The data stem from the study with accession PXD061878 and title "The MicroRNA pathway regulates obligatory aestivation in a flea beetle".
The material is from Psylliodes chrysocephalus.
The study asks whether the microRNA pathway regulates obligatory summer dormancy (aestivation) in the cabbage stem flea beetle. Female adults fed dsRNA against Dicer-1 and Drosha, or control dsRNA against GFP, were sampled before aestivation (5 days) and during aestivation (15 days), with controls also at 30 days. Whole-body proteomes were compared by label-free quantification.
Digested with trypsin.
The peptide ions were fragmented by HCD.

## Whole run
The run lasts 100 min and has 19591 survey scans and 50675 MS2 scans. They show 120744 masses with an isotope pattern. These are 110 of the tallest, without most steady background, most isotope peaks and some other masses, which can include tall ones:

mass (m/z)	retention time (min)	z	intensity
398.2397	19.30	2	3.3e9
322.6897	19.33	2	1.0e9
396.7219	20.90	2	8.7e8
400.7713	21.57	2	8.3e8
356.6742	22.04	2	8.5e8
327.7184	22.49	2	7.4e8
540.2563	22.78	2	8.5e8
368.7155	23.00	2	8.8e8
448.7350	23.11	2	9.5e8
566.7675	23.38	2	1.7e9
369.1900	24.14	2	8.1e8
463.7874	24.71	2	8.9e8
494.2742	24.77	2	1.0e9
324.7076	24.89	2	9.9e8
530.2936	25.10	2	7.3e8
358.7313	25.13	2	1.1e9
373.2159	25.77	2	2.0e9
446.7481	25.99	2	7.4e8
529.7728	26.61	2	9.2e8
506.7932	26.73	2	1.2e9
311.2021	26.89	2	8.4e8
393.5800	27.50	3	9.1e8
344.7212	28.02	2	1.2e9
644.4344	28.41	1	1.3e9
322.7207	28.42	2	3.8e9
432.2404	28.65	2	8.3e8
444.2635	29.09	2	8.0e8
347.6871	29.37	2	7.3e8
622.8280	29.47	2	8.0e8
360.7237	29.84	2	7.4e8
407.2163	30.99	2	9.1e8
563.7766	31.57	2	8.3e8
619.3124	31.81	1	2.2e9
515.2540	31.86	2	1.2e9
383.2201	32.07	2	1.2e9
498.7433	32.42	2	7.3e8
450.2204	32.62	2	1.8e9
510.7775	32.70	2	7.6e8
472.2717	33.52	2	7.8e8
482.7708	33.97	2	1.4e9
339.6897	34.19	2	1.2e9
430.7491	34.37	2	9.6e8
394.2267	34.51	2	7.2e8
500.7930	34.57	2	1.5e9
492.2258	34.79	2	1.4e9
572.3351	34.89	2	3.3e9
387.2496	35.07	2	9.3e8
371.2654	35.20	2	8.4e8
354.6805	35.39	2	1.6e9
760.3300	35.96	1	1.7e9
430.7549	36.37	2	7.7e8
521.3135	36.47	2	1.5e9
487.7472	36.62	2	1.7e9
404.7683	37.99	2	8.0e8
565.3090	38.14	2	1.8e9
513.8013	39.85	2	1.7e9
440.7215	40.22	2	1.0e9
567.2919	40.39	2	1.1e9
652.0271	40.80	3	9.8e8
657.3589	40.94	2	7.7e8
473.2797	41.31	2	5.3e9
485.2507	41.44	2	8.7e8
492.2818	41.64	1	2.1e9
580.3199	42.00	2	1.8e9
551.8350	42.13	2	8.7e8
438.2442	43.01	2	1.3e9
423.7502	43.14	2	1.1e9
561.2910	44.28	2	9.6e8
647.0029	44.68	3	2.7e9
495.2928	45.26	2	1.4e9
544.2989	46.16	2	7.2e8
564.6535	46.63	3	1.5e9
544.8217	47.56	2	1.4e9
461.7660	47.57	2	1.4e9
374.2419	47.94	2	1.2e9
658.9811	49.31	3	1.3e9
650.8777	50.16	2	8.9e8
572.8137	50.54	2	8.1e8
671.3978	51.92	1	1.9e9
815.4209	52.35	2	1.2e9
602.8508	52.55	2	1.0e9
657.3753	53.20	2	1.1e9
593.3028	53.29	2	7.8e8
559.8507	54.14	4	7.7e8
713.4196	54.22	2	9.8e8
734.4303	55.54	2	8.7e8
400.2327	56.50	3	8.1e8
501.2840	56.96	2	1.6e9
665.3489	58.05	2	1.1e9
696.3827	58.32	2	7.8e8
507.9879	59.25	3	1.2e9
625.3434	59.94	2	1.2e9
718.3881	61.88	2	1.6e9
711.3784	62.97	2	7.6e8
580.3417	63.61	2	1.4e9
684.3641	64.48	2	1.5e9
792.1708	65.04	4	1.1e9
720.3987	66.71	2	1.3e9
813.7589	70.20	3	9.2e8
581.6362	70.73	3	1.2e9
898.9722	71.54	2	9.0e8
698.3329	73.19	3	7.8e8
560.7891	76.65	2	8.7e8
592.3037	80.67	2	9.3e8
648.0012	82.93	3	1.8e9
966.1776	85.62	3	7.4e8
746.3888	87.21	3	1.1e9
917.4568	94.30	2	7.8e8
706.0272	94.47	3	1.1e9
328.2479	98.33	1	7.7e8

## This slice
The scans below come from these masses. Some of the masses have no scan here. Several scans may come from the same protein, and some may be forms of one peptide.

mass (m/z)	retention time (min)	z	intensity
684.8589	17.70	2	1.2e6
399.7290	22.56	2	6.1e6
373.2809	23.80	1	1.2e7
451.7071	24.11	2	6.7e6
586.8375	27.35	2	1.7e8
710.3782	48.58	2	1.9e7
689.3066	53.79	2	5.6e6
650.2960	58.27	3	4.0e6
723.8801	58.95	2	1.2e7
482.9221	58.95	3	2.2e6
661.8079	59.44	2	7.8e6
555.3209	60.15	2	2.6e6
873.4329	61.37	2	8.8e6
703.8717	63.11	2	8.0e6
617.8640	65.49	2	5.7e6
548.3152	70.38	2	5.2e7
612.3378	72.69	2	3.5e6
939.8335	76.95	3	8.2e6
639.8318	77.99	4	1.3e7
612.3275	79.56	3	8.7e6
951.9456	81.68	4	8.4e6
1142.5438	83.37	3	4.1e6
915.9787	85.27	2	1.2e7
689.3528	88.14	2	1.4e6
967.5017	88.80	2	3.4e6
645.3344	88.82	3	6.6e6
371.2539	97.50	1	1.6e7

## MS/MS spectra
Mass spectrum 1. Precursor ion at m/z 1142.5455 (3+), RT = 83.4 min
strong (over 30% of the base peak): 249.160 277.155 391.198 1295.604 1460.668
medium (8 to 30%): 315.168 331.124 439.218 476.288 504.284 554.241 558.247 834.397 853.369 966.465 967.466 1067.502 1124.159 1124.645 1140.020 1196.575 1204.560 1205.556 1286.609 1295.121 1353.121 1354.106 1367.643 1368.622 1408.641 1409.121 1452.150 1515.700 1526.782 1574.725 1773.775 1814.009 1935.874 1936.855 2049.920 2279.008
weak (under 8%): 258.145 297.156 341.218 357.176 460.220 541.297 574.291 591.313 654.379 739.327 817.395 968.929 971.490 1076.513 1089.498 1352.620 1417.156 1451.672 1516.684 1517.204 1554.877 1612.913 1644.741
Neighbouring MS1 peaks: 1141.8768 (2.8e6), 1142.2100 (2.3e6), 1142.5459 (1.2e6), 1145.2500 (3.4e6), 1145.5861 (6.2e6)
Peptide candidates: {"YLNLSQDPTLTQ[+0.9840]IYEEFYHTINNADYEK via the M+2 peak": "moderate, 70%", "YLNLSQDPTLTQIYEEFYHTIN[+0.9840]NADYEK via the M+2 peak": "very weak, 15%"}
Protein: Protein kinase C and casein kinase substrate in neurons protein 1 (PSYICH_LOCUS11676, A0A9P0D618)
Assigned peaks (first sequence): 439.218 [y(3)]; 554.241 [y(4)]; 739.327 [y(6)]; 853.369 [y(7)]; 966.465 [y(8)]; 1067.502 [y(9)]; 1204.560 [y(10)]; 1367.643 [y(11)]; 1935.874 [y(15)]; 1089.498 [y(17)++]; 2279.008 [y(18)]; 1140.020 [y(18)++]; 1196.575 [y(19)++]; 1295.604 [y(21)++]; 1353.121 [y(22)++]; 1417.156 [y(23)++]; 1460.668 [y(24)++]; 1517.204 [y(25)++]; 277.155 [b(2)]; 391.198 [b(3)]; 504.284 [b(4)]; 591.313 [b(5)]; 834.397 [b(7)]; 1574.725 [b(26)++]; 258.145 [y(2)-H2O]; 1286.609 [y(21)-H2O++]; 1408.641 [y(23)-NH3++]; 1451.672 [y(24)-H2O++]; 1452.150 [y(24)-NH3++]; 574.291 [b(5)-NH3]; 249.160 [a(2)]; 476.288 [a(4)]; 297.156 [int NLS-H2O]; 315.168 [int NLS]; 331.124 [int SQD]; 341.218 [int LNL]; 967.466 [y(8) M+1]; 1205.556 [y(10) M+1]

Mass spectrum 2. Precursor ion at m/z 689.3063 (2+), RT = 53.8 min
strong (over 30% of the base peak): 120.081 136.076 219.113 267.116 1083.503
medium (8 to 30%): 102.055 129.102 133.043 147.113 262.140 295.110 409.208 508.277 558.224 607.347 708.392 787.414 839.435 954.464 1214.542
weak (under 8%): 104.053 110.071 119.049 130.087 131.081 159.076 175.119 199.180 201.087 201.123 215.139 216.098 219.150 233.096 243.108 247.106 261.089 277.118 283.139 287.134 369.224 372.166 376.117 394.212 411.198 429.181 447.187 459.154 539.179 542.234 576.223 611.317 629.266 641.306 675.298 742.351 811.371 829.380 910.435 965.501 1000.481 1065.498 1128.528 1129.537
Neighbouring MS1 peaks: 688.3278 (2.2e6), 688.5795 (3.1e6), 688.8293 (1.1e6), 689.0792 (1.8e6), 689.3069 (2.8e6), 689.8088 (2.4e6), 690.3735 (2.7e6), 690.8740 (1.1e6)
Peptide candidates: {"YMEDMTVVFDK": "very strong, 99%"}
Protein: Protein kinase C and casein kinase substrate in neurons protein 1 (PSYICH_LOCUS11676, A0A9P0D618)
Assigned peaks: 147.113 [y(1)]; 262.140 [y(2)]; 409.208 [y(3)]; 508.277 [y(4)]; 607.347 [y(5)]; 708.392 [y(6)]; 839.435 [y(7)]; 954.464 [y(8)]; 1083.503 [y(9)]; 1214.542 [y(10)]; 295.110 [b(2)]; 539.179 [b(4)]; 129.102 [y(1)-H2O]; 130.087 [y(1)-NH3]; 1065.498 [y(9)-H2O]; 267.116 [a(2)]; 201.123 [int TV]; 233.096 [int MT]; 261.089 [int ME]; 376.117 [int MED]; 102.055 [imm E]; 104.053 [imm M]; 120.081 [imm F]; 136.076 [imm Y]

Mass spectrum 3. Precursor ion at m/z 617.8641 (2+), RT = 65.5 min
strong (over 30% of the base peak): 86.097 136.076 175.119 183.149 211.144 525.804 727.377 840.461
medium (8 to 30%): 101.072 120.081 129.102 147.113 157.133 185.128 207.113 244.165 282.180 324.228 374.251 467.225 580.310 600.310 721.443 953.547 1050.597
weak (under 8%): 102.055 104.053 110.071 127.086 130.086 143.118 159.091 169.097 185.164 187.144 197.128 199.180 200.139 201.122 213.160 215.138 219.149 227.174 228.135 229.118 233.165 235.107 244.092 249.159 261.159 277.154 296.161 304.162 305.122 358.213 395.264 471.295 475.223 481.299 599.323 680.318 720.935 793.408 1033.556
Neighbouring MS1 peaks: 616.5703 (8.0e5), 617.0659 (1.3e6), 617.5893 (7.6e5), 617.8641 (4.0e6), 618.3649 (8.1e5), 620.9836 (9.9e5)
Peptide candidates: {"IAPIIFIYER": "very strong, 99%"}
Protein: Carboxylesterase type B domain-containing protein (PSYICH_LOCUS14797, A0A9P0DAQ5)
Assigned peaks: 175.119 [y(1)]; 304.162 [y(2)]; 467.225 [y(3)]; 580.310 [y(4)]; 727.377 [y(5)]; 840.461 [y(6)]; 953.547 [y(7)]; 1050.597 [y(8)]; 525.804 [y(8)++]; 185.128 [b(2)]; 282.180 [b(3)]; 395.264 [b(4)]; 157.133 [a(2)]; 169.097 [int AP]; 183.149 [int PI-CO]; 199.180 [int II-CO]; 211.144 [int PI]; 227.174 [int II]; 233.165 [int IF-CO]; 249.159 [int IY-CO]; 261.159 [int IF]; 277.154 [int IY]; 324.228 [int PII]; 471.295 [int PIIF]; 86.097 [imm L/I]; 102.055 [imm E]; 120.081 [imm F]; 136.076 [imm Y]

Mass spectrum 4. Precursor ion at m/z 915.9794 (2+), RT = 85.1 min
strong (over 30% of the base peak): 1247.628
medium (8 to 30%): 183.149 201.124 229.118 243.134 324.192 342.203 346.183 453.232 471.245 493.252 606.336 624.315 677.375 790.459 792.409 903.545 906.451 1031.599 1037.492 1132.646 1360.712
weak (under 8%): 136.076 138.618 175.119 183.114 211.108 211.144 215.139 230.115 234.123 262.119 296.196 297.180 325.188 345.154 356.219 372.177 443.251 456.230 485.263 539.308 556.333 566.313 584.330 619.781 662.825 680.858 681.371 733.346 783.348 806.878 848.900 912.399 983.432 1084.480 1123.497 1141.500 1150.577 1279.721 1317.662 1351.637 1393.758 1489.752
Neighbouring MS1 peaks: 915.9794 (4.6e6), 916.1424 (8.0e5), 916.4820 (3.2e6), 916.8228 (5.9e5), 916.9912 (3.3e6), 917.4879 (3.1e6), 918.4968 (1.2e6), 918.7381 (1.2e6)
Peptide candidates: {"EVIELPLMNPELFMR": "very strong, 99%"}
Protein: AAA+ ATPase domain-containing protein (PSYICH_LOCUS13174, A0A9P0GLE8)
Assigned peaks: 175.119 [y(1)]; 453.232 [y(3)]; 566.313 [y(4)]; 792.409 [y(6)]; 906.451 [y(7)]; 1037.492 [y(8)]; 1150.577 [y(9)]; 1247.628 [y(10)]; 624.315 [y(10)++]; 1360.712 [y(11)]; 680.858 [y(11)++]; 1489.752 [y(12)]; 229.118 [b(2)]; 342.203 [b(3)]; 471.245 [b(4)]; 584.330 [b(5)]; 211.108 [b(2)-H2O]; 324.192 [b(3)-H2O]; 201.124 [a(2)]; 443.251 [a(4)]; 556.333 [a(5)]; 183.149 [int LP-CO]; 211.144 [int LP]; 215.139 [int IE-CO]; 243.134 [int IE]; 356.219 [int IEL]; 456.230 [int PLMN]

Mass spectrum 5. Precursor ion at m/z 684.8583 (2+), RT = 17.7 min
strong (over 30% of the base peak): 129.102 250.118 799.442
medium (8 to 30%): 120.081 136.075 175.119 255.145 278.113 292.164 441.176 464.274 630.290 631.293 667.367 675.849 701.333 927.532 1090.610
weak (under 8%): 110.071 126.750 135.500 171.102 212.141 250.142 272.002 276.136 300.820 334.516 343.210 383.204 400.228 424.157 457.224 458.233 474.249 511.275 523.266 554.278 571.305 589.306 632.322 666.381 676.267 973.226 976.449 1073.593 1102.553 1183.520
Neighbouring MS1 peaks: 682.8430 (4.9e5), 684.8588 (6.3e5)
Peptide candidates: unknown

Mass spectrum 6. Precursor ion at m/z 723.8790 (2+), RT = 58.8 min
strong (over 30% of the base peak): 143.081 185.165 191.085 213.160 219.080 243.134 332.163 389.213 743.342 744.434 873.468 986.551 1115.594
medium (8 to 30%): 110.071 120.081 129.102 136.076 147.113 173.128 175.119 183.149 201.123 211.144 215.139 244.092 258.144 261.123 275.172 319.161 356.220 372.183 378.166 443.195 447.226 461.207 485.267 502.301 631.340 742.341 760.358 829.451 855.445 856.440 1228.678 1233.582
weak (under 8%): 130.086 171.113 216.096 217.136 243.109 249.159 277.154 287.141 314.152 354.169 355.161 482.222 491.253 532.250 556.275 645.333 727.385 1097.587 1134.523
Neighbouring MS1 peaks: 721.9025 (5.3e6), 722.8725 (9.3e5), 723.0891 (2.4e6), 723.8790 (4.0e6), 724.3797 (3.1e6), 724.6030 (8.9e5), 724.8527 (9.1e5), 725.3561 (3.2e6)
Peptide candidates: {"SMLELELELNQK": "very strong, 99%"}
Protein: Ubiquitin carboxyl-terminal hydrolase (PSYICH_LOCUS233, A0A9P0G6Y2)
Assigned peaks: 147.113 [y(1)]; 275.172 [y(2)]; 389.213 [y(3)]; 502.301 [y(4)]; 631.340 [y(5)]; 873.468 [y(7)]; 986.551 [y(8)]; 1115.594 [y(9)]; 1228.678 [y(10)]; 219.080 [b(2)]; 332.163 [b(3)]; 461.207 [b(4)]; 129.102 [y(1)-H2O]; 130.086 [y(1)-NH3]; 258.144 [y(2)-NH3]; 372.183 [y(3)-NH3]; 485.267 [y(4)-NH3]; 856.440 [y(7)-NH3]; 1097.587 [y(9)-H2O]; 314.152 [b(3)-H2O]; 443.195 [b(4)-H2O]; 556.275 [b(5)-H2O]; 191.085 [a(2)]; 215.139 [int LE-CO]; 243.109 [int NQ]; 243.134 [int LE]; 356.220 [int LEL]

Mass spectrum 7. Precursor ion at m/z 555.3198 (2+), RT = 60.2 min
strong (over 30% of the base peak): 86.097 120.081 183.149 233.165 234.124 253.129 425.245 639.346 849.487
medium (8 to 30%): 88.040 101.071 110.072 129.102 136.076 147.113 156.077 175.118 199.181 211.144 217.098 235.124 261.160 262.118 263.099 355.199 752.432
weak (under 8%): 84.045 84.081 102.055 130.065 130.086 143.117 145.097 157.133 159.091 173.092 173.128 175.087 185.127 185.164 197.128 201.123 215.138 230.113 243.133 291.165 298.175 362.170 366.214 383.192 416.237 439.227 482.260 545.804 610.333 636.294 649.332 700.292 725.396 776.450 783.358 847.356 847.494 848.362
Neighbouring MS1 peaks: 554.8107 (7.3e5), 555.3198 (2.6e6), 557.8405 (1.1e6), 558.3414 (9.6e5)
Peptide candidates: {"LFPLSLYTR": "strong, 95%"}
Protein: Carboxylesterase type B domain-containing protein (PSYICH_LOCUS14797, A0A9P0DAQ5)
Assigned peaks: 175.118 [y(1)]; 439.227 [y(3)]; 639.346 [y(5)]; 752.432 [y(6)]; 849.487 [y(7)]; 425.245 [y(7)++]; 261.160 [b(2)]; 416.237 [y(7)-H2O++]; 233.165 [a(2)]; 173.128 [int LS-CO]; 183.149 [int PL-CO]; 201.123 [int LS]; 211.144 [int PL]; 298.175 [int PLS]; 86.097 [imm L/I]; 120.081 [imm F]; 136.076 [imm Y]

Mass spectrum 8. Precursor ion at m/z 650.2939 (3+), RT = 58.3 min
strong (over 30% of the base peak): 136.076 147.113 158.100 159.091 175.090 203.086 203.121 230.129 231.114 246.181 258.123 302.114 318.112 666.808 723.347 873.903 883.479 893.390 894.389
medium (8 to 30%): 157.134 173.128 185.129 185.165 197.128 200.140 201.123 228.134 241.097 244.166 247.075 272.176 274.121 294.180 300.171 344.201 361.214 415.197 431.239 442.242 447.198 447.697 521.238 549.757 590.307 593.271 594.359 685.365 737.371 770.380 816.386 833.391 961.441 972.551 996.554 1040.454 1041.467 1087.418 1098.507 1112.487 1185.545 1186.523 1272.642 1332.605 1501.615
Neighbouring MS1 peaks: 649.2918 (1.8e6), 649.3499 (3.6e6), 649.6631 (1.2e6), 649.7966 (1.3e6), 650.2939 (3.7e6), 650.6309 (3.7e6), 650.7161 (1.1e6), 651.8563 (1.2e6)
Peptide candidates: {"AMDWIFSHQDELDDVK": "very strong, 99%"}
Protein: Ubiquitin carboxyl-terminal hydrolase (PSYICH_LOCUS233, A0A9P0G6Y2)
Assigned peaks: 147.113 [y(1)]; 246.181 [y(2)]; 361.214 [y(3)]; 833.391 [y(7)]; 961.441 [y(8)]; 1098.507 [y(9)]; 549.757 [y(9)++]; 1185.545 [y(10)]; 593.271 [y(10)++]; 1332.605 [y(11)]; 666.808 [y(11)++]; 723.347 [y(12)++]; 816.386 [y(13)++]; 873.903 [y(14)++]; 203.086 [b(2)]; 318.112 [b(3)]; 175.090 [a(2)]; 415.197 [int DWI]; 159.091 [imm W]

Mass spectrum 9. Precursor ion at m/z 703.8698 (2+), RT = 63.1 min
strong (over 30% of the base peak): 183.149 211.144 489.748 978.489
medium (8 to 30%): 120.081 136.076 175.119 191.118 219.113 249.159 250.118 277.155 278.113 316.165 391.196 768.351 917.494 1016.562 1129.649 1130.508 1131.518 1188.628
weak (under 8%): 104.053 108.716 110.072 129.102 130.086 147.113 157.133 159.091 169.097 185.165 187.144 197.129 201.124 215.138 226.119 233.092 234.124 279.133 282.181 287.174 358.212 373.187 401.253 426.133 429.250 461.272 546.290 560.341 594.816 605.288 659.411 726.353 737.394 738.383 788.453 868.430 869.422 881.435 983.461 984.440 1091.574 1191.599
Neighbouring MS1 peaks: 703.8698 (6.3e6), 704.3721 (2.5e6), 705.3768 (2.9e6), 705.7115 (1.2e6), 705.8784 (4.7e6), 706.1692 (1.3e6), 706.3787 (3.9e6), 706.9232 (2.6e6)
Peptide candidates: {"FAPLPIYDSLDR": "very strong, 99%"}
Protein: Ig-like domain-containing protein (PSYICH_LOCUS14479, A0A9P0D8U2)
Assigned peaks: 175.119 [y(1)]; 605.288 [y(5)]; 768.351 [y(6)]; 881.435 [y(7)]; 978.489 [y(8)]; 489.748 [y(8)++]; 1091.574 [y(9)]; 546.290 [y(9)++]; 1188.628 [y(10)]; 594.816 [y(10)++]; 219.113 [b(2)]; 316.165 [b(3)]; 429.250 [b(4)]; 191.118 [a(2)]; 401.253 [a(4)]; 169.097 [int AP]; 183.149 [int PL-CO]; 201.124 [int SL]; 211.144 [int PL]; 249.159 [int IY-CO]; 277.155 [int IY]; 282.181 [int APL]; 120.081 [imm F]; 136.076 [imm Y]

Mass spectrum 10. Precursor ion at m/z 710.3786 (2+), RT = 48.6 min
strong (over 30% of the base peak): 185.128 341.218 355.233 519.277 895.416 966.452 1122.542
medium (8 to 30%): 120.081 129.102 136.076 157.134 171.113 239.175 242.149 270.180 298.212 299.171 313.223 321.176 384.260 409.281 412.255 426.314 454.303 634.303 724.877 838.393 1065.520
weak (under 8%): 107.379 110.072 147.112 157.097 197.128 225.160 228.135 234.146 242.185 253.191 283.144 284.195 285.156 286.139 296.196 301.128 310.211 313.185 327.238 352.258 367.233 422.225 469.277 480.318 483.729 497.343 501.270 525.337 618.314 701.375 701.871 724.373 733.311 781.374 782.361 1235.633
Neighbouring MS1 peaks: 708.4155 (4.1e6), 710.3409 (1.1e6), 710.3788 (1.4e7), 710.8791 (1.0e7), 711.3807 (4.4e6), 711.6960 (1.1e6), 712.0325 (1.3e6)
Peptide candidates: {"LAIGVAGGFDPTSSK": "very strong, 99%"}
Protein: Ubiquitin carboxyl-terminal hydrolase (PSYICH_LOCUS233, A0A9P0G6Y2)
Assigned peaks: 147.112 [y(1)]; 234.146 [y(2)]; 321.176 [y(3)]; 422.225 [y(4)]; 519.277 [y(5)]; 634.303 [y(6)]; 781.374 [y(7)]; 838.393 [y(8)]; 895.416 [y(9)]; 966.452 [y(10)]; 483.729 [y(10)++]; 1065.520 [y(11)]; 1122.542 [y(12)]; 1235.633 [y(13)]; 618.314 [y(13)++]; 185.128 [b(2)]; 298.212 [b(3)]; 355.233 [b(4)]; 454.303 [b(5)]; 525.337 [b(6)]; 129.102 [y(1)-H2O]; 501.270 [y(5)-H2O]; 157.134 [a(2)]; 327.238 [a(4)]; 497.343 [a(6)]; 701.375 [prec-H2O++]; 701.871 [prec-NH3++]; 157.097 [int GV]; 171.113 [int IG]; 228.135 [int GVA]; 242.149 [int AIG]; 270.180 [int IGV]; 285.156 [int GVAG]; 286.139 [int PTS]; 341.218 [int AIGV]; 120.081 [imm F]

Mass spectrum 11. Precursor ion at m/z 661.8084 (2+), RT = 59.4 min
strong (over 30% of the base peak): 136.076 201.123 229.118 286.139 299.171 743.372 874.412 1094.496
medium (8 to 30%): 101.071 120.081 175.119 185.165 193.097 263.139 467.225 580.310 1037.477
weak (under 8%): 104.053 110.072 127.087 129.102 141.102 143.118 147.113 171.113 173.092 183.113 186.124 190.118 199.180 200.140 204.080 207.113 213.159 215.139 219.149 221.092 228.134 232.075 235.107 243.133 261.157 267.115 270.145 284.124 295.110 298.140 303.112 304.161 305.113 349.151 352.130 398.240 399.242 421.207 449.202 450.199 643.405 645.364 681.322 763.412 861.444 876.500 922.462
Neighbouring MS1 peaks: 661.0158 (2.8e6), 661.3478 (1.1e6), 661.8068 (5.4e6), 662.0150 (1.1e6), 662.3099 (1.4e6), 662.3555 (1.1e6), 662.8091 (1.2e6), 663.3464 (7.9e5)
Peptide candidates: {"DLGYMYLYER": "very strong, 99%"}
Protein: Ubiquitin carboxyl-terminal hydrolase (PSYICH_LOCUS233, A0A9P0G6Y2)
Assigned peaks: 175.119 [y(1)]; 304.161 [y(2)]; 467.225 [y(3)]; 580.310 [y(4)]; 743.372 [y(5)]; 874.412 [y(6)]; 1037.477 [y(7)]; 1094.496 [y(8)]; 229.118 [b(2)]; 286.139 [b(3)]; 449.202 [b(4)]; 450.199 [y(3)-NH3]; 201.123 [a(2)]; 421.207 [a(4)]; 143.118 [int LG-CO]; 171.113 [int LG]; 193.097 [int GY-CO]; 221.092 [int GY]; 267.115 [int YM-CO]; 295.110 [int YM]; 352.130 [int GYM]; 104.053 [imm M]; 136.076 [imm Y]

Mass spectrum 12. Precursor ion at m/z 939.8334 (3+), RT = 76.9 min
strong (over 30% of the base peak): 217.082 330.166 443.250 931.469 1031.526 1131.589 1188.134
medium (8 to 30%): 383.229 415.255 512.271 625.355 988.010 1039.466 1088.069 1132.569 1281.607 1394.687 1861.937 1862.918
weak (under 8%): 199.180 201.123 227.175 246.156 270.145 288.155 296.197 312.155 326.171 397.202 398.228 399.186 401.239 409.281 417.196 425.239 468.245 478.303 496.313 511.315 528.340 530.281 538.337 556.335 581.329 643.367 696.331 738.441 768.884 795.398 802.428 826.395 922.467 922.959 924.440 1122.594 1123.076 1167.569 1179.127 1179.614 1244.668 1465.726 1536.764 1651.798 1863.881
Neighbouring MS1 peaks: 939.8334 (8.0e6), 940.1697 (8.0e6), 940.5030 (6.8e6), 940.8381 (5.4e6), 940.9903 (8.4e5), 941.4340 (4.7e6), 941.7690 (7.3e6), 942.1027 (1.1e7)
Peptide candidates: {"SELILSLSIPIDAAINKDEVSAYEAR": "very strong, 99%"}
Protein: Ubiquitin carboxyl-terminal hydrolase (PSYICH_LOCUS233, A0A9P0G6Y2)
Assigned peaks: 246.156 [y(2)]; 696.331 [y(6)]; 795.398 [y(7)]; 924.440 [y(8)]; 1039.466 [y(9)]; 1167.569 [y(10)]; 1281.607 [y(11)]; 1394.687 [y(12)]; 1465.726 [y(13)]; 1536.764 [y(14)]; 768.884 [y(14)++]; 1651.798 [y(15)]; 826.395 [y(15)++]; 1861.937 [y(17)]; 931.469 [y(17)++]; 988.010 [y(18)++]; 1031.526 [y(19)++]; 1088.069 [y(20)++]; 1131.589 [y(21)++]; 1188.134 [y(22)++]; 1244.668 [y(23)++]; 217.082 [b(2)]; 330.166 [b(3)]; 443.250 [b(4)]; 556.335 [b(5)]; 643.367 [b(6)]; 922.467 [y(17)-H2O++]; 922.959 [y(17)-NH3++]; 1123.076 [y(21)-NH3++]; 1179.127 [y(22)-H2O++]; 1179.614 [y(22)-NH3++]; 312.155 [b(3)-H2O]; 425.239 [b(4)-H2O]; 625.355 [b(6)-H2O]; 738.441 [b(7)-H2O]; 415.255 [a(4)]; 528.340 [a(5)]; 199.180 [int LI-CO]; 201.123 [int LS]; 227.175 [int LI]; 270.145 [int SLS-H2O]; 288.155 [int SLS]; 326.171 [int PID]; 401.239 [int LSLS]; 468.245 [int PIDAA]; 581.329 [int PIDAAI]

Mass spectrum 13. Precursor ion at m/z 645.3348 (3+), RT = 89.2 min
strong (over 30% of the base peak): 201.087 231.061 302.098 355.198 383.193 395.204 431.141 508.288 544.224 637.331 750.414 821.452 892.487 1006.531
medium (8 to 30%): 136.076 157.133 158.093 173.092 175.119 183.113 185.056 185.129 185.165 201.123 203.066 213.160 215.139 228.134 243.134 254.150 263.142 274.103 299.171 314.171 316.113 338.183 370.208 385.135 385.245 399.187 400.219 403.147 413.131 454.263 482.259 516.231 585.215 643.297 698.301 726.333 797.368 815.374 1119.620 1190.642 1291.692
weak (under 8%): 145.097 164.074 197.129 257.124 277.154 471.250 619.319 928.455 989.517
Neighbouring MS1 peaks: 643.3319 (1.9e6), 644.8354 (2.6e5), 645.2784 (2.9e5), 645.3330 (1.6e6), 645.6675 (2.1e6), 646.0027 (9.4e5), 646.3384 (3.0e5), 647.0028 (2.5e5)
Peptide candidates: {"DDAEIVTALNAALELGYR": "very strong, 99%"}
Protein: NADP-dependent oxidoreductase domain-containing protein (PSYICH_LOCUS2771, A0A9P0G7Y2)
Assigned peaks: 175.119 [y(1)]; 338.183 [y(2)]; 395.204 [y(3)]; 508.288 [y(4)]; 637.331 [y(5)]; 750.414 [y(6)]; 821.452 [y(7)]; 892.487 [y(8)]; 1006.531 [y(9)]; 1119.620 [y(10)]; 1190.642 [y(11)]; 1291.692 [y(12)]; 231.061 [b(2)]; 302.098 [b(3)]; 431.141 [b(4)]; 544.224 [b(5)]; 643.297 [b(6)]; 815.374 [b(8)]; 928.455 [b(9)]; 158.093 [y(1)-NH3]; 619.319 [y(5)-H2O]; 413.131 [b(4)-H2O]; 726.333 [b(7)-H2O]; 797.368 [b(8)-H2O]; 203.066 [a(2)]; 274.103 [a(3)]; 403.147 [a(4)]; 516.231 [a(5)]; 145.097 [int TA-CO]; 157.133 [int AL-CO]; 173.092 [int TA]; 183.113 [int VT-H2O]; 185.129 [int AL]; 185.165 [int IV-CO]; 201.087 [int AE]; 201.123 [int VT]; 213.160 [int IV]; 215.139 [int EI-CO]; 228.134 [int LN]; 243.134 [int EI]; 257.124 [int NAA]; 299.171 [int ALN]; 314.171 [int AEI]; 316.113 [int DAE]; 370.208 [int ALNA]; 385.245 [int IVTA]; 400.219 [int TALN]; 136.076 [imm Y]

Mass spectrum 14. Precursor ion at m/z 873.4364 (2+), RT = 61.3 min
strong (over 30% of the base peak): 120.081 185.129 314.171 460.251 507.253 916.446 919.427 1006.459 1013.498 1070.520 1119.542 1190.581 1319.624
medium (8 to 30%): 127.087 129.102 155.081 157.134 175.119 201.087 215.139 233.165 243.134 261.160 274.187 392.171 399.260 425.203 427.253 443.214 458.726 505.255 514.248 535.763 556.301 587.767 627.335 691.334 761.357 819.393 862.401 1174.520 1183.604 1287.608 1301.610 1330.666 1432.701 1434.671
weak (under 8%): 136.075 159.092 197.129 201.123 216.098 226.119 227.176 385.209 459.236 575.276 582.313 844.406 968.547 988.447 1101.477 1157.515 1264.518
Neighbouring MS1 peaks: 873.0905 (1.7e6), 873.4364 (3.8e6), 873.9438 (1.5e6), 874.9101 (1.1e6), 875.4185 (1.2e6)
Peptide candidates: {"LAEIEALSGTWDGEVR": "very strong, 99%"}
Protein: Ubiquitin carboxyl-terminal hydrolase (PSYICH_LOCUS233, A0A9P0G6Y2)
Assigned peaks: 175.119 [y(1)]; 274.187 [y(2)]; 460.251 [y(4)]; 575.276 [y(5)]; 761.357 [y(6)]; 862.401 [y(7)]; 919.427 [y(8)]; 1006.459 [y(9)]; 1119.542 [y(10)]; 1190.581 [y(11)]; 1319.624 [y(12)]; 1432.701 [y(13)]; 185.129 [b(2)]; 314.171 [b(3)]; 427.253 [b(4)]; 556.301 [b(5)]; 627.335 [b(6)]; 988.447 [y(9)-H2O]; 1301.610 [y(12)-H2O]; 157.134 [a(2)]; 399.260 [a(4)]; 201.087 [int AE]; 201.123 [int LS]; 215.139 [int EI-CO]; 243.134 [int EI]; 443.214 [int AEIE]; 159.092 [imm W]
Probably mixed in: VKETEEQNTDIFLGPPQWLGC[+57.0215]R, charge 3, m/z 873.10; its peaks: 392.171 [y(3)]; 505.255 [y(4)]; 691.334 [y(5)]; 819.393 [y(6)]; 844.406 [b(7)]; 916.446 [y(7)]; 1013.498 [y(8)]; 1070.520 [y(9)]; 1174.520 [b(10)]; 1183.604 [y(10)]; 1287.608 [b(11)]; 1330.666 [y(11)]; 1434.671 [b(12)]

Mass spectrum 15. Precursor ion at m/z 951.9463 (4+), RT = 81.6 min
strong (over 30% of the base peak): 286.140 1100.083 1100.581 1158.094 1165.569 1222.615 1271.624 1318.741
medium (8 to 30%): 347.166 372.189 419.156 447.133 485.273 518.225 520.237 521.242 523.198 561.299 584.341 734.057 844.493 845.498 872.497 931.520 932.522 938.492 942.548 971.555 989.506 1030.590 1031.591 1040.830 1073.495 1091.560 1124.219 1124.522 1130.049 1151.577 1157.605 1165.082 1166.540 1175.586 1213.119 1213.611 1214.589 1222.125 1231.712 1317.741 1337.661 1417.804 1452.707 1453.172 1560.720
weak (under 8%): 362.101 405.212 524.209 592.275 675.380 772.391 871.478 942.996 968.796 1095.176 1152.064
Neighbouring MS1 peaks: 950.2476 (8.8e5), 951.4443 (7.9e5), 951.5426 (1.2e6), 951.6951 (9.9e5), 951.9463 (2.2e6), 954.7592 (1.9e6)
Peptide candidates: {"ADVFSYSEDDMVEDPNLIQHLAHWGINIANMEK via the M+3 peak": "weak, 40%", "ADVFSYSEDDMVEDPNLIQ[+0.9840]HLAHWGINIANMEK via the M+2 peak": "very weak, 30%", "ADVFSYSEDDMVEDPN[+0.9840]LIQHLAHWGINIANMEK via the M+2 peak": "very weak, 20%"}
Either deamidation, or the instrument picked a heavier isotope.
Protein: Ubiquitin carboxyl-terminal hydrolase (PSYICH_LOCUS233, A0A9P0G6Y2)
Assigned peaks (first sequence): 521.242 [y(4)]; 592.275 [y(5)]; 989.506 [y(9)]; 1175.586 [y(10)]; 1100.083 [y(19)++]; 1157.605 [y(20)++]; 1222.125 [y(21)++]; 1271.624 [y(22)++]; 286.140 [b(3)]; 520.237 [b(5)]; 1091.560 [y(19)-NH3++]; 1213.119 [y(21)-H2O++]; 1213.611 [y(21)-NH3++]; 362.101 [int DDM]; 447.133 [int SEDD]; 1100.581 [y(19)++ M+1]

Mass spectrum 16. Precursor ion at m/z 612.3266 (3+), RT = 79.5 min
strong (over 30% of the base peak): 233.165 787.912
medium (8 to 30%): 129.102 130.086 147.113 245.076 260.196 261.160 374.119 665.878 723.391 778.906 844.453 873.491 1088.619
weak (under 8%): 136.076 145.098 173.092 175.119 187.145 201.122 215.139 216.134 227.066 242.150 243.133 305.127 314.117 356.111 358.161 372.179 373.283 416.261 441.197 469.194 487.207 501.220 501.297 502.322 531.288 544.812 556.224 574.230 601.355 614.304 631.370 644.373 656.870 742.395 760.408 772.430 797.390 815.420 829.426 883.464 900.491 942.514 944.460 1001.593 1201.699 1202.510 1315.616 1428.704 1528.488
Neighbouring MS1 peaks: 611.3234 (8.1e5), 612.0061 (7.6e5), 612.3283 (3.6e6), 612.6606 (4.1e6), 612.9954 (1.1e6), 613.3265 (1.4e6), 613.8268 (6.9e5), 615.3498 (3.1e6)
Peptide candidates: {"FIEDELSKLEEELLK": "very strong, 99%"}
Protein: Uncharacterized protein (PSYICH_LOCUS3520, A0A9P0G4T3)
Assigned peaks: 147.113 [y(1)]; 260.196 [y(2)]; 373.283 [y(3)]; 187.145 [y(3)++]; 502.322 [y(4)]; 631.370 [y(5)]; 760.408 [y(6)]; 873.491 [y(7)]; 1001.593 [y(8)]; 501.297 [y(8)++]; 1088.619 [y(9)]; 544.812 [y(9)++]; 1201.699 [y(10)]; 601.355 [y(10)++]; 665.878 [y(11)++]; 723.391 [y(12)++]; 787.912 [y(13)++]; 844.453 [y(14)++]; 261.160 [b(2)]; 129.102 [y(1)-H2O]; 130.086 [y(1)-NH3]; 742.395 [y(6)-H2O]; 656.870 [y(11)-H2O++]; 778.906 [y(13)-H2O++]; 233.165 [a(2)]; 201.122 [int LS]; 215.139 [int IE-CO]; 216.134 [int SK]; 227.066 [int ED-H2O]; 243.133 [int IE]; 245.076 [int ED]; 356.111 [int EDE-H2O]; 358.161 [int IED]; 372.179 [int LEE]; 374.119 [int EDE]; 501.220 [int LEEE]

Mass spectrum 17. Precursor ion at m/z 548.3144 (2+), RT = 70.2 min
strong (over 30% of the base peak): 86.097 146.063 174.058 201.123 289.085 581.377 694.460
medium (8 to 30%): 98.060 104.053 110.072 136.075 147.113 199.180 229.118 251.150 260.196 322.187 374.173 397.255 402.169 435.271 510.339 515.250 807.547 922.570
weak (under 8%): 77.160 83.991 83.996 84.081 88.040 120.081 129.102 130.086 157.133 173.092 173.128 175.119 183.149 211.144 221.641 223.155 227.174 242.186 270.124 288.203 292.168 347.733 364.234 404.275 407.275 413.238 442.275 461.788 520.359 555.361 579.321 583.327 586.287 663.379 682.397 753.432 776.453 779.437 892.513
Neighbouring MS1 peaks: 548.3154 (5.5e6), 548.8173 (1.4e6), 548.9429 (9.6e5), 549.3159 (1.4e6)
Peptide candidates: {"[+42.0106]-MDIIALHLK": "very strong, 99%"}
Protein: Ubiquitin carboxyl-terminal hydrolase (PSYICH_LOCUS233, A0A9P0G6Y2)
Assigned peaks: 147.113 [y(1)]; 260.196 [y(2)]; 397.255 [y(3)]; 510.339 [y(4)]; 581.377 [y(5)]; 694.460 [y(6)]; 347.733 [y(6)++]; 807.547 [y(7)]; 404.275 [y(7)++]; 922.570 [y(8)]; 461.788 [y(8)++]; 174.058 [b(1)]; 289.085 [b(2)]; 402.169 [b(3)]; 515.250 [b(4)]; 586.287 [b(5)]; 129.102 [y(1)-H2O]; 130.086 [y(1)-NH3]; 242.186 [y(2)-H2O]; 146.063 [a(1)]; 374.173 [a(3)]; 199.180 [int II-CO]; 201.123 [int DI-CO]; 223.155 [int LH-CO]; 227.174 [int II]; 229.118 [int DI]; 251.150 [int LH]; 322.187 [int ALH]; 364.234 [int LHL]; 413.238 [int DIIA]; 435.271 [int IALH]; 84.081 [imm K-NH3]; 86.097 [imm L/I]; 88.040 [imm D]; 104.053 [imm M]; 110.072 [imm H]

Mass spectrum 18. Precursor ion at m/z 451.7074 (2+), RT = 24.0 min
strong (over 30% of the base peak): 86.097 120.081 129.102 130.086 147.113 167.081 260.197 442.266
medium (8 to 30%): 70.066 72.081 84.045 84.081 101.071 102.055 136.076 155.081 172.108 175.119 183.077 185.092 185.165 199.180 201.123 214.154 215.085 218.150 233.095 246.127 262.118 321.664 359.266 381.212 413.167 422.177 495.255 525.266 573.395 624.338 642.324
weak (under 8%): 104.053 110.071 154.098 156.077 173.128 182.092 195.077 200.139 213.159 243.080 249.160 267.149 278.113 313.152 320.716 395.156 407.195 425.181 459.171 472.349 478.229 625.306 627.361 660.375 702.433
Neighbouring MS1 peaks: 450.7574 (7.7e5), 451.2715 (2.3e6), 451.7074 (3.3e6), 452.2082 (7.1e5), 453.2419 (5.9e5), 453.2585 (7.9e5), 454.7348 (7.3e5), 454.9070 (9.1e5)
Peptide candidates: {"EMFNYAK": "very strong, 99%"}
Protein: AAA+ ATPase domain-containing protein (PSYICH_LOCUS13174, A0A9P0GLE8)
Assigned peaks: 147.113 [y(1)]; 218.150 [y(2)]; 381.212 [y(3)]; 495.255 [y(4)]; 642.324 [y(5)]; 321.664 [y(5)++]; 129.102 [y(1)-H2O]; 130.086 [y(1)-NH3]; 200.139 [y(2)-H2O]; 201.123 [y(2)-NH3]; 478.229 [y(4)-NH3]; 313.152 [y(5)-NH3++]; 243.080 [b(2)-H2O]; 102.055 [a(1)]; 233.095 [a(2)]; 425.181 [int FNY]; 84.045 [imm E-H2O]; 84.081 [imm K-NH3]; 104.053 [imm M]; 120.081 [imm F]; 136.076 [imm Y]

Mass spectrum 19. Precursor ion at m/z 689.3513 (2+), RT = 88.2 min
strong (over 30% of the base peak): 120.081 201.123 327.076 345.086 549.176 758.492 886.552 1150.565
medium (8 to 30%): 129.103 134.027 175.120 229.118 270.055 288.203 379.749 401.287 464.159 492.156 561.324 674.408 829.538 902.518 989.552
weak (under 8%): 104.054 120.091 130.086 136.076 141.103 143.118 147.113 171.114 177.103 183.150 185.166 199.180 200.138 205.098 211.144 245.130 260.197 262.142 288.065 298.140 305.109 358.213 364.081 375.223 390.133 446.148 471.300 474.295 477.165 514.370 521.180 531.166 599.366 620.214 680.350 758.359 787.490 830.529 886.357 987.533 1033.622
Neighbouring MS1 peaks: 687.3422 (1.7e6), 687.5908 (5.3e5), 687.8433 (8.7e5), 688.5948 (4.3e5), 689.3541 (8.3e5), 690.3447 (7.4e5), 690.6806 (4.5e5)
Peptide candidates: {"DIC[+57.0215]SDILSVLDK": "very strong, 99%"}
Protein: 14-3-3 protein epsilon (PSYICH_LOCUS3145, A0A9P0CH04)
Assigned peaks: 147.113 [y(1)]; 262.142 [y(2)]; 375.223 [y(3)]; 474.295 [y(4)]; 561.324 [y(5)]; 674.408 [y(6)]; 787.490 [y(7)]; 902.518 [y(8)]; 989.552 [y(9)]; 229.118 [b(2)]; 129.103 [y(1)-H2O]; 130.086 [y(1)-NH3]; 201.123 [a(2)]; 680.350 [prec-H2O++]

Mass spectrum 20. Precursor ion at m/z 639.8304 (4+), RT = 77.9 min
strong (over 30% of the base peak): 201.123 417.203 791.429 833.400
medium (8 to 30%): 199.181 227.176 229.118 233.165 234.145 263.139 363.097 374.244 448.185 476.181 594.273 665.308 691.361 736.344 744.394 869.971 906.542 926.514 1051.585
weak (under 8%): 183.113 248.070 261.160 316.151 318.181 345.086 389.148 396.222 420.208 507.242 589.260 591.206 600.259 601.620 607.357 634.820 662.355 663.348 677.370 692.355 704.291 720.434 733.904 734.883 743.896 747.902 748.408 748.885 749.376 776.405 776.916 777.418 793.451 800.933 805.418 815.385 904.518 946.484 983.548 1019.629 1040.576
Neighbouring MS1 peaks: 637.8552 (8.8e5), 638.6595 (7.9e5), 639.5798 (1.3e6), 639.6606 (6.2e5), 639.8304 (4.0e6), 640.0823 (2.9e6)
Peptide candidates: {"DIC[+57.0215]SDILSVLDKHLIPAASSGESK via the M+1 peak": "very strong, 99%"}
Protein: 14-3-3 protein epsilon (PSYICH_LOCUS3145, A0A9P0CH04)
Assigned peaks: 234.145 [y(2)]; 420.208 [y(4)]; 507.242 [y(5)]; 594.273 [y(6)]; 665.308 [y(7)]; 736.344 [y(8)]; 833.400 [y(9)]; 417.203 [y(9)++]; 946.484 [y(10)]; 776.916 [y(15)++]; 869.971 [y(17)++]; 926.514 [y(18)++]; 1040.576 [y(20)++]; 776.405 [y(22)+++]; 229.118 [b(2)]; 389.148 [b(3)]; 476.181 [b(4)]; 591.206 [b(5)]; 704.291 [b(6)]; 805.418 [b(14)++]; 815.385 [y(9)-H2O]; 201.123 [a(2)]; 448.185 [a(4)]; 199.181 [int IL-CO]; 227.176 [int IL]; 248.070 [int C[+57.0215]S]; 316.151 [int SDI]; 345.086 [int C[+57.0215]SD-H2O]; 363.097 [int C[+57.0215]SD]; 777.418 [y(15)++ M+1]

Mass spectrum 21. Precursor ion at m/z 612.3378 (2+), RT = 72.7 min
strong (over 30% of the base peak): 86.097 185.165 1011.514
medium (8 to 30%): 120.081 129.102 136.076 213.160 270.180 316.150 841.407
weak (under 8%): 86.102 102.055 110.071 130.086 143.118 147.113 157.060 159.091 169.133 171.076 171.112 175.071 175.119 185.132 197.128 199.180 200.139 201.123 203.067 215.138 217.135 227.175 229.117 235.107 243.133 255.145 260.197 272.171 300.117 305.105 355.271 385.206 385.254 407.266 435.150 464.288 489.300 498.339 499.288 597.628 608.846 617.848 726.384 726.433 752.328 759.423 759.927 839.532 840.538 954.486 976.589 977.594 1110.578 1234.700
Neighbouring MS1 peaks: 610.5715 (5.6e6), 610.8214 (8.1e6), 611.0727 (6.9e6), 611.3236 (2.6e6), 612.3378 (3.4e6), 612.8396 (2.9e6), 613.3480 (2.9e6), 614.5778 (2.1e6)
Peptide candidates: {"IVGIDDFGFLK": "very strong, 99%"}
Protein: BPL/LPL catalytic domain-containing protein (PSYICH_LOCUS10585, A0A9P0GC60)
Assigned peaks: 147.113 [y(1)]; 260.197 [y(2)]; 407.266 [y(3)]; 464.288 [y(4)]; 726.384 [y(6)]; 841.407 [y(7)]; 954.486 [y(8)]; 1011.514 [y(9)]; 1110.578 [y(10)]; 213.160 [b(2)]; 270.180 [b(3)]; 129.102 [y(1)-H2O]; 130.086 [y(1)-NH3]; 185.165 [a(2)]; 143.118 [int GI-CO]; 171.112 [int GI]; 201.123 [int ID-CO]; 229.117 [int ID]; 385.206 [int VGID]; 435.150 [int DDFG]; 86.097 [imm L/I]; 120.081 [imm F]

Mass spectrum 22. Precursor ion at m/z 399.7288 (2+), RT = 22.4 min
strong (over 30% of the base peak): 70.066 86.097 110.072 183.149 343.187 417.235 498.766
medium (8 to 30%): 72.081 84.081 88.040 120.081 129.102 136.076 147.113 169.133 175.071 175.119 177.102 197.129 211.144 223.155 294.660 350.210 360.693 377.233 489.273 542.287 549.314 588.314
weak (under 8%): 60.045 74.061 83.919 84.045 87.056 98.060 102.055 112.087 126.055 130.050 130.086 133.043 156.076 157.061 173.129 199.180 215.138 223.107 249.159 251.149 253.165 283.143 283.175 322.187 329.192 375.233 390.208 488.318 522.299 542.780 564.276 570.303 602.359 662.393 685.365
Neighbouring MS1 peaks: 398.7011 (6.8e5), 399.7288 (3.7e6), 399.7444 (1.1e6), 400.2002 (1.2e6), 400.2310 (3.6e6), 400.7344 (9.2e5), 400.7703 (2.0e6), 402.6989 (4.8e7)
Peptide candidates: {"IPPTGWK": "strong, 90%"}
Protein: Ubiquitin carboxyl-terminal hydrolase (PSYICH_LOCUS233, A0A9P0G6Y2)
Assigned peaks: 147.113 [y(1)]; 588.314 [y(5)]; 294.660 [y(5)++]; 685.365 [y(6)]; 343.187 [y(6)++]; 211.144 [b(2)]; 129.102 [y(1)-H2O]; 130.086 [y(1)-NH3]; 570.303 [y(5)-H2O]; 183.149 [a(2)]; 70.066 [imm P]; 74.061 [imm T]; 84.081 [imm K-NH3]; 86.097 [imm L/I]

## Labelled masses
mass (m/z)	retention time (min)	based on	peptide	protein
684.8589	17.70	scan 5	not assigned	-
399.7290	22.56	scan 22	IPPTGWK	Ubiquitin carboxyl-terminal hydrolase (A0A9P0G6Y2)
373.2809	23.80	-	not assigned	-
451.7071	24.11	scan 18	EMFNYAK	AAA+ ATPase domain-containing protein (A0A9P0GLE8)
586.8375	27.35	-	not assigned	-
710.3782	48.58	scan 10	LAIGVAGGFDPTSSK	Ubiquitin carboxyl-terminal hydrolase (A0A9P0G6Y2)
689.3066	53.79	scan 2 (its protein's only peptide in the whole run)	YMEDMTVVFDK	Protein kinase C and casein kinase substrate in neurons protein 1 (A0A9P0D618) (rests on one peptide)
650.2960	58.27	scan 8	AMDWIFSHQDELDDVK	Ubiquitin carboxyl-terminal hydrolase (A0A9P0G6Y2)
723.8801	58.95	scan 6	SMLELELELNQK	Ubiquitin carboxyl-terminal hydrolase (A0A9P0G6Y2)
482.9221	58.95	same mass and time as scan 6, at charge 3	SMLELELELNQK	Ubiquitin carboxyl-terminal hydrolase (A0A9P0G6Y2)
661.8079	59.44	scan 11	DLGYMYLYER	Ubiquitin carboxyl-terminal hydrolase (A0A9P0G6Y2)
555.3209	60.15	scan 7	LFPLSLYTR	Carboxylesterase type B domain-containing protein (A0A9P0DAQ5)
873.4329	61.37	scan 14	LAEIEALSGTWDGEVR	Ubiquitin carboxyl-terminal hydrolase (A0A9P0G6Y2)
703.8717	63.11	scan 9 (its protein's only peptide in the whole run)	FAPLPIYDSLDR	Ig-like domain-containing protein (A0A9P0D8U2) (rests on one peptide)
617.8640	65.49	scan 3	IAPIIFIYER	Carboxylesterase type B domain-containing protein (A0A9P0DAQ5)
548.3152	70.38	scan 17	[+42.0106]-MDIIALHLK	Ubiquitin carboxyl-terminal hydrolase (A0A9P0G6Y2)
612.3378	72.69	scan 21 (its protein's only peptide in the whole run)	IVGIDDFGFLK	BPL/LPL catalytic domain-containing protein (A0A9P0GC60) (rests on one peptide)
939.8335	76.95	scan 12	SELILSLSIPIDAAINKDEVSAYEAR	Ubiquitin carboxyl-terminal hydrolase (A0A9P0G6Y2)
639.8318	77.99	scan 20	DIC[+57.0215]SDILSVLDKHLIPAASSGESK via the M+1 peak	14-3-3 protein epsilon (A0A9P0CH04)
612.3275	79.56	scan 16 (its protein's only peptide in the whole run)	FIEDELSKLEEELLK	Uncharacterized protein (A0A9P0G4T3) (rests on one peptide)
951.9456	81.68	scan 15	ADVFSYSEDDMVEDPNLIQHLAHWGINIANMEK via the M+3 peak (uncertain)	Ubiquitin carboxyl-terminal hydrolase (A0A9P0G6Y2)
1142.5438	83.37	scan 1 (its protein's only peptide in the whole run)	YLNLSQDPTLTQ[+0.9840]IYEEFYHTINNADYEK via the M+2 peak (uncertain)	Protein kinase C and casein kinase substrate in neurons protein 1 (A0A9P0D618) (rests on one peptide)
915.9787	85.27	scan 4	EVIELPLMNPELFMR	AAA+ ATPase domain-containing protein (A0A9P0GLE8)
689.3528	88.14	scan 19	DIC[+57.0215]SDILSVLDK	14-3-3 protein epsilon (A0A9P0CH04)
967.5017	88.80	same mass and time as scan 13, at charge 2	DDAEIVTALNAALELGYR	NADP-dependent oxidoreductase domain-containing protein (A0A9P0G7Y2)
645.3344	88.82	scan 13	DDAEIVTALNAALELGYR	NADP-dependent oxidoreductase domain-containing protein (A0A9P0G7Y2)
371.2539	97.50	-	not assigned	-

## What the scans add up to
- Scans 1 and 2: 2 peptides of Protein kinase C and casein kinase substrate in neurons protein 1 (PSYICH_LOCUS11676, A0A9P0D618). These scans cover residues 220-230 and 252-279 of its 470 residues.
- Scans 3 and 7: 2 peptides of Carboxylesterase type B domain-containing protein (PSYICH_LOCUS14797, A0A9P0DAQ5). These scans cover residues 144-153 and 331-339 of its 349 residues.
- Scans 4 and 18: 2 peptides of AAA+ ATPase domain-containing protein (PSYICH_LOCUS13174, A0A9P0GLE8). These scans cover residues 150-164 and 220-226 of its 392 residues.
- Scans 6, 8, 10, 11, 12, 14, 15, 17 and 22: 9 peptides of Ubiquitin carboxyl-terminal hydrolase (PSYICH_LOCUS233, A0A9P0G6Y2). These scans cover residues 1-9, 91-105, 151-166, 184-190, 249-281, 285-296, 470-495, 709-724 and 783-792 of its 793 residues.
- Scans 19 and 20: 2 peptides of 14-3-3 protein epsilon (PSYICH_LOCUS3145, A0A9P0CH04). These scans cover residues 95-118 of its 256 residues.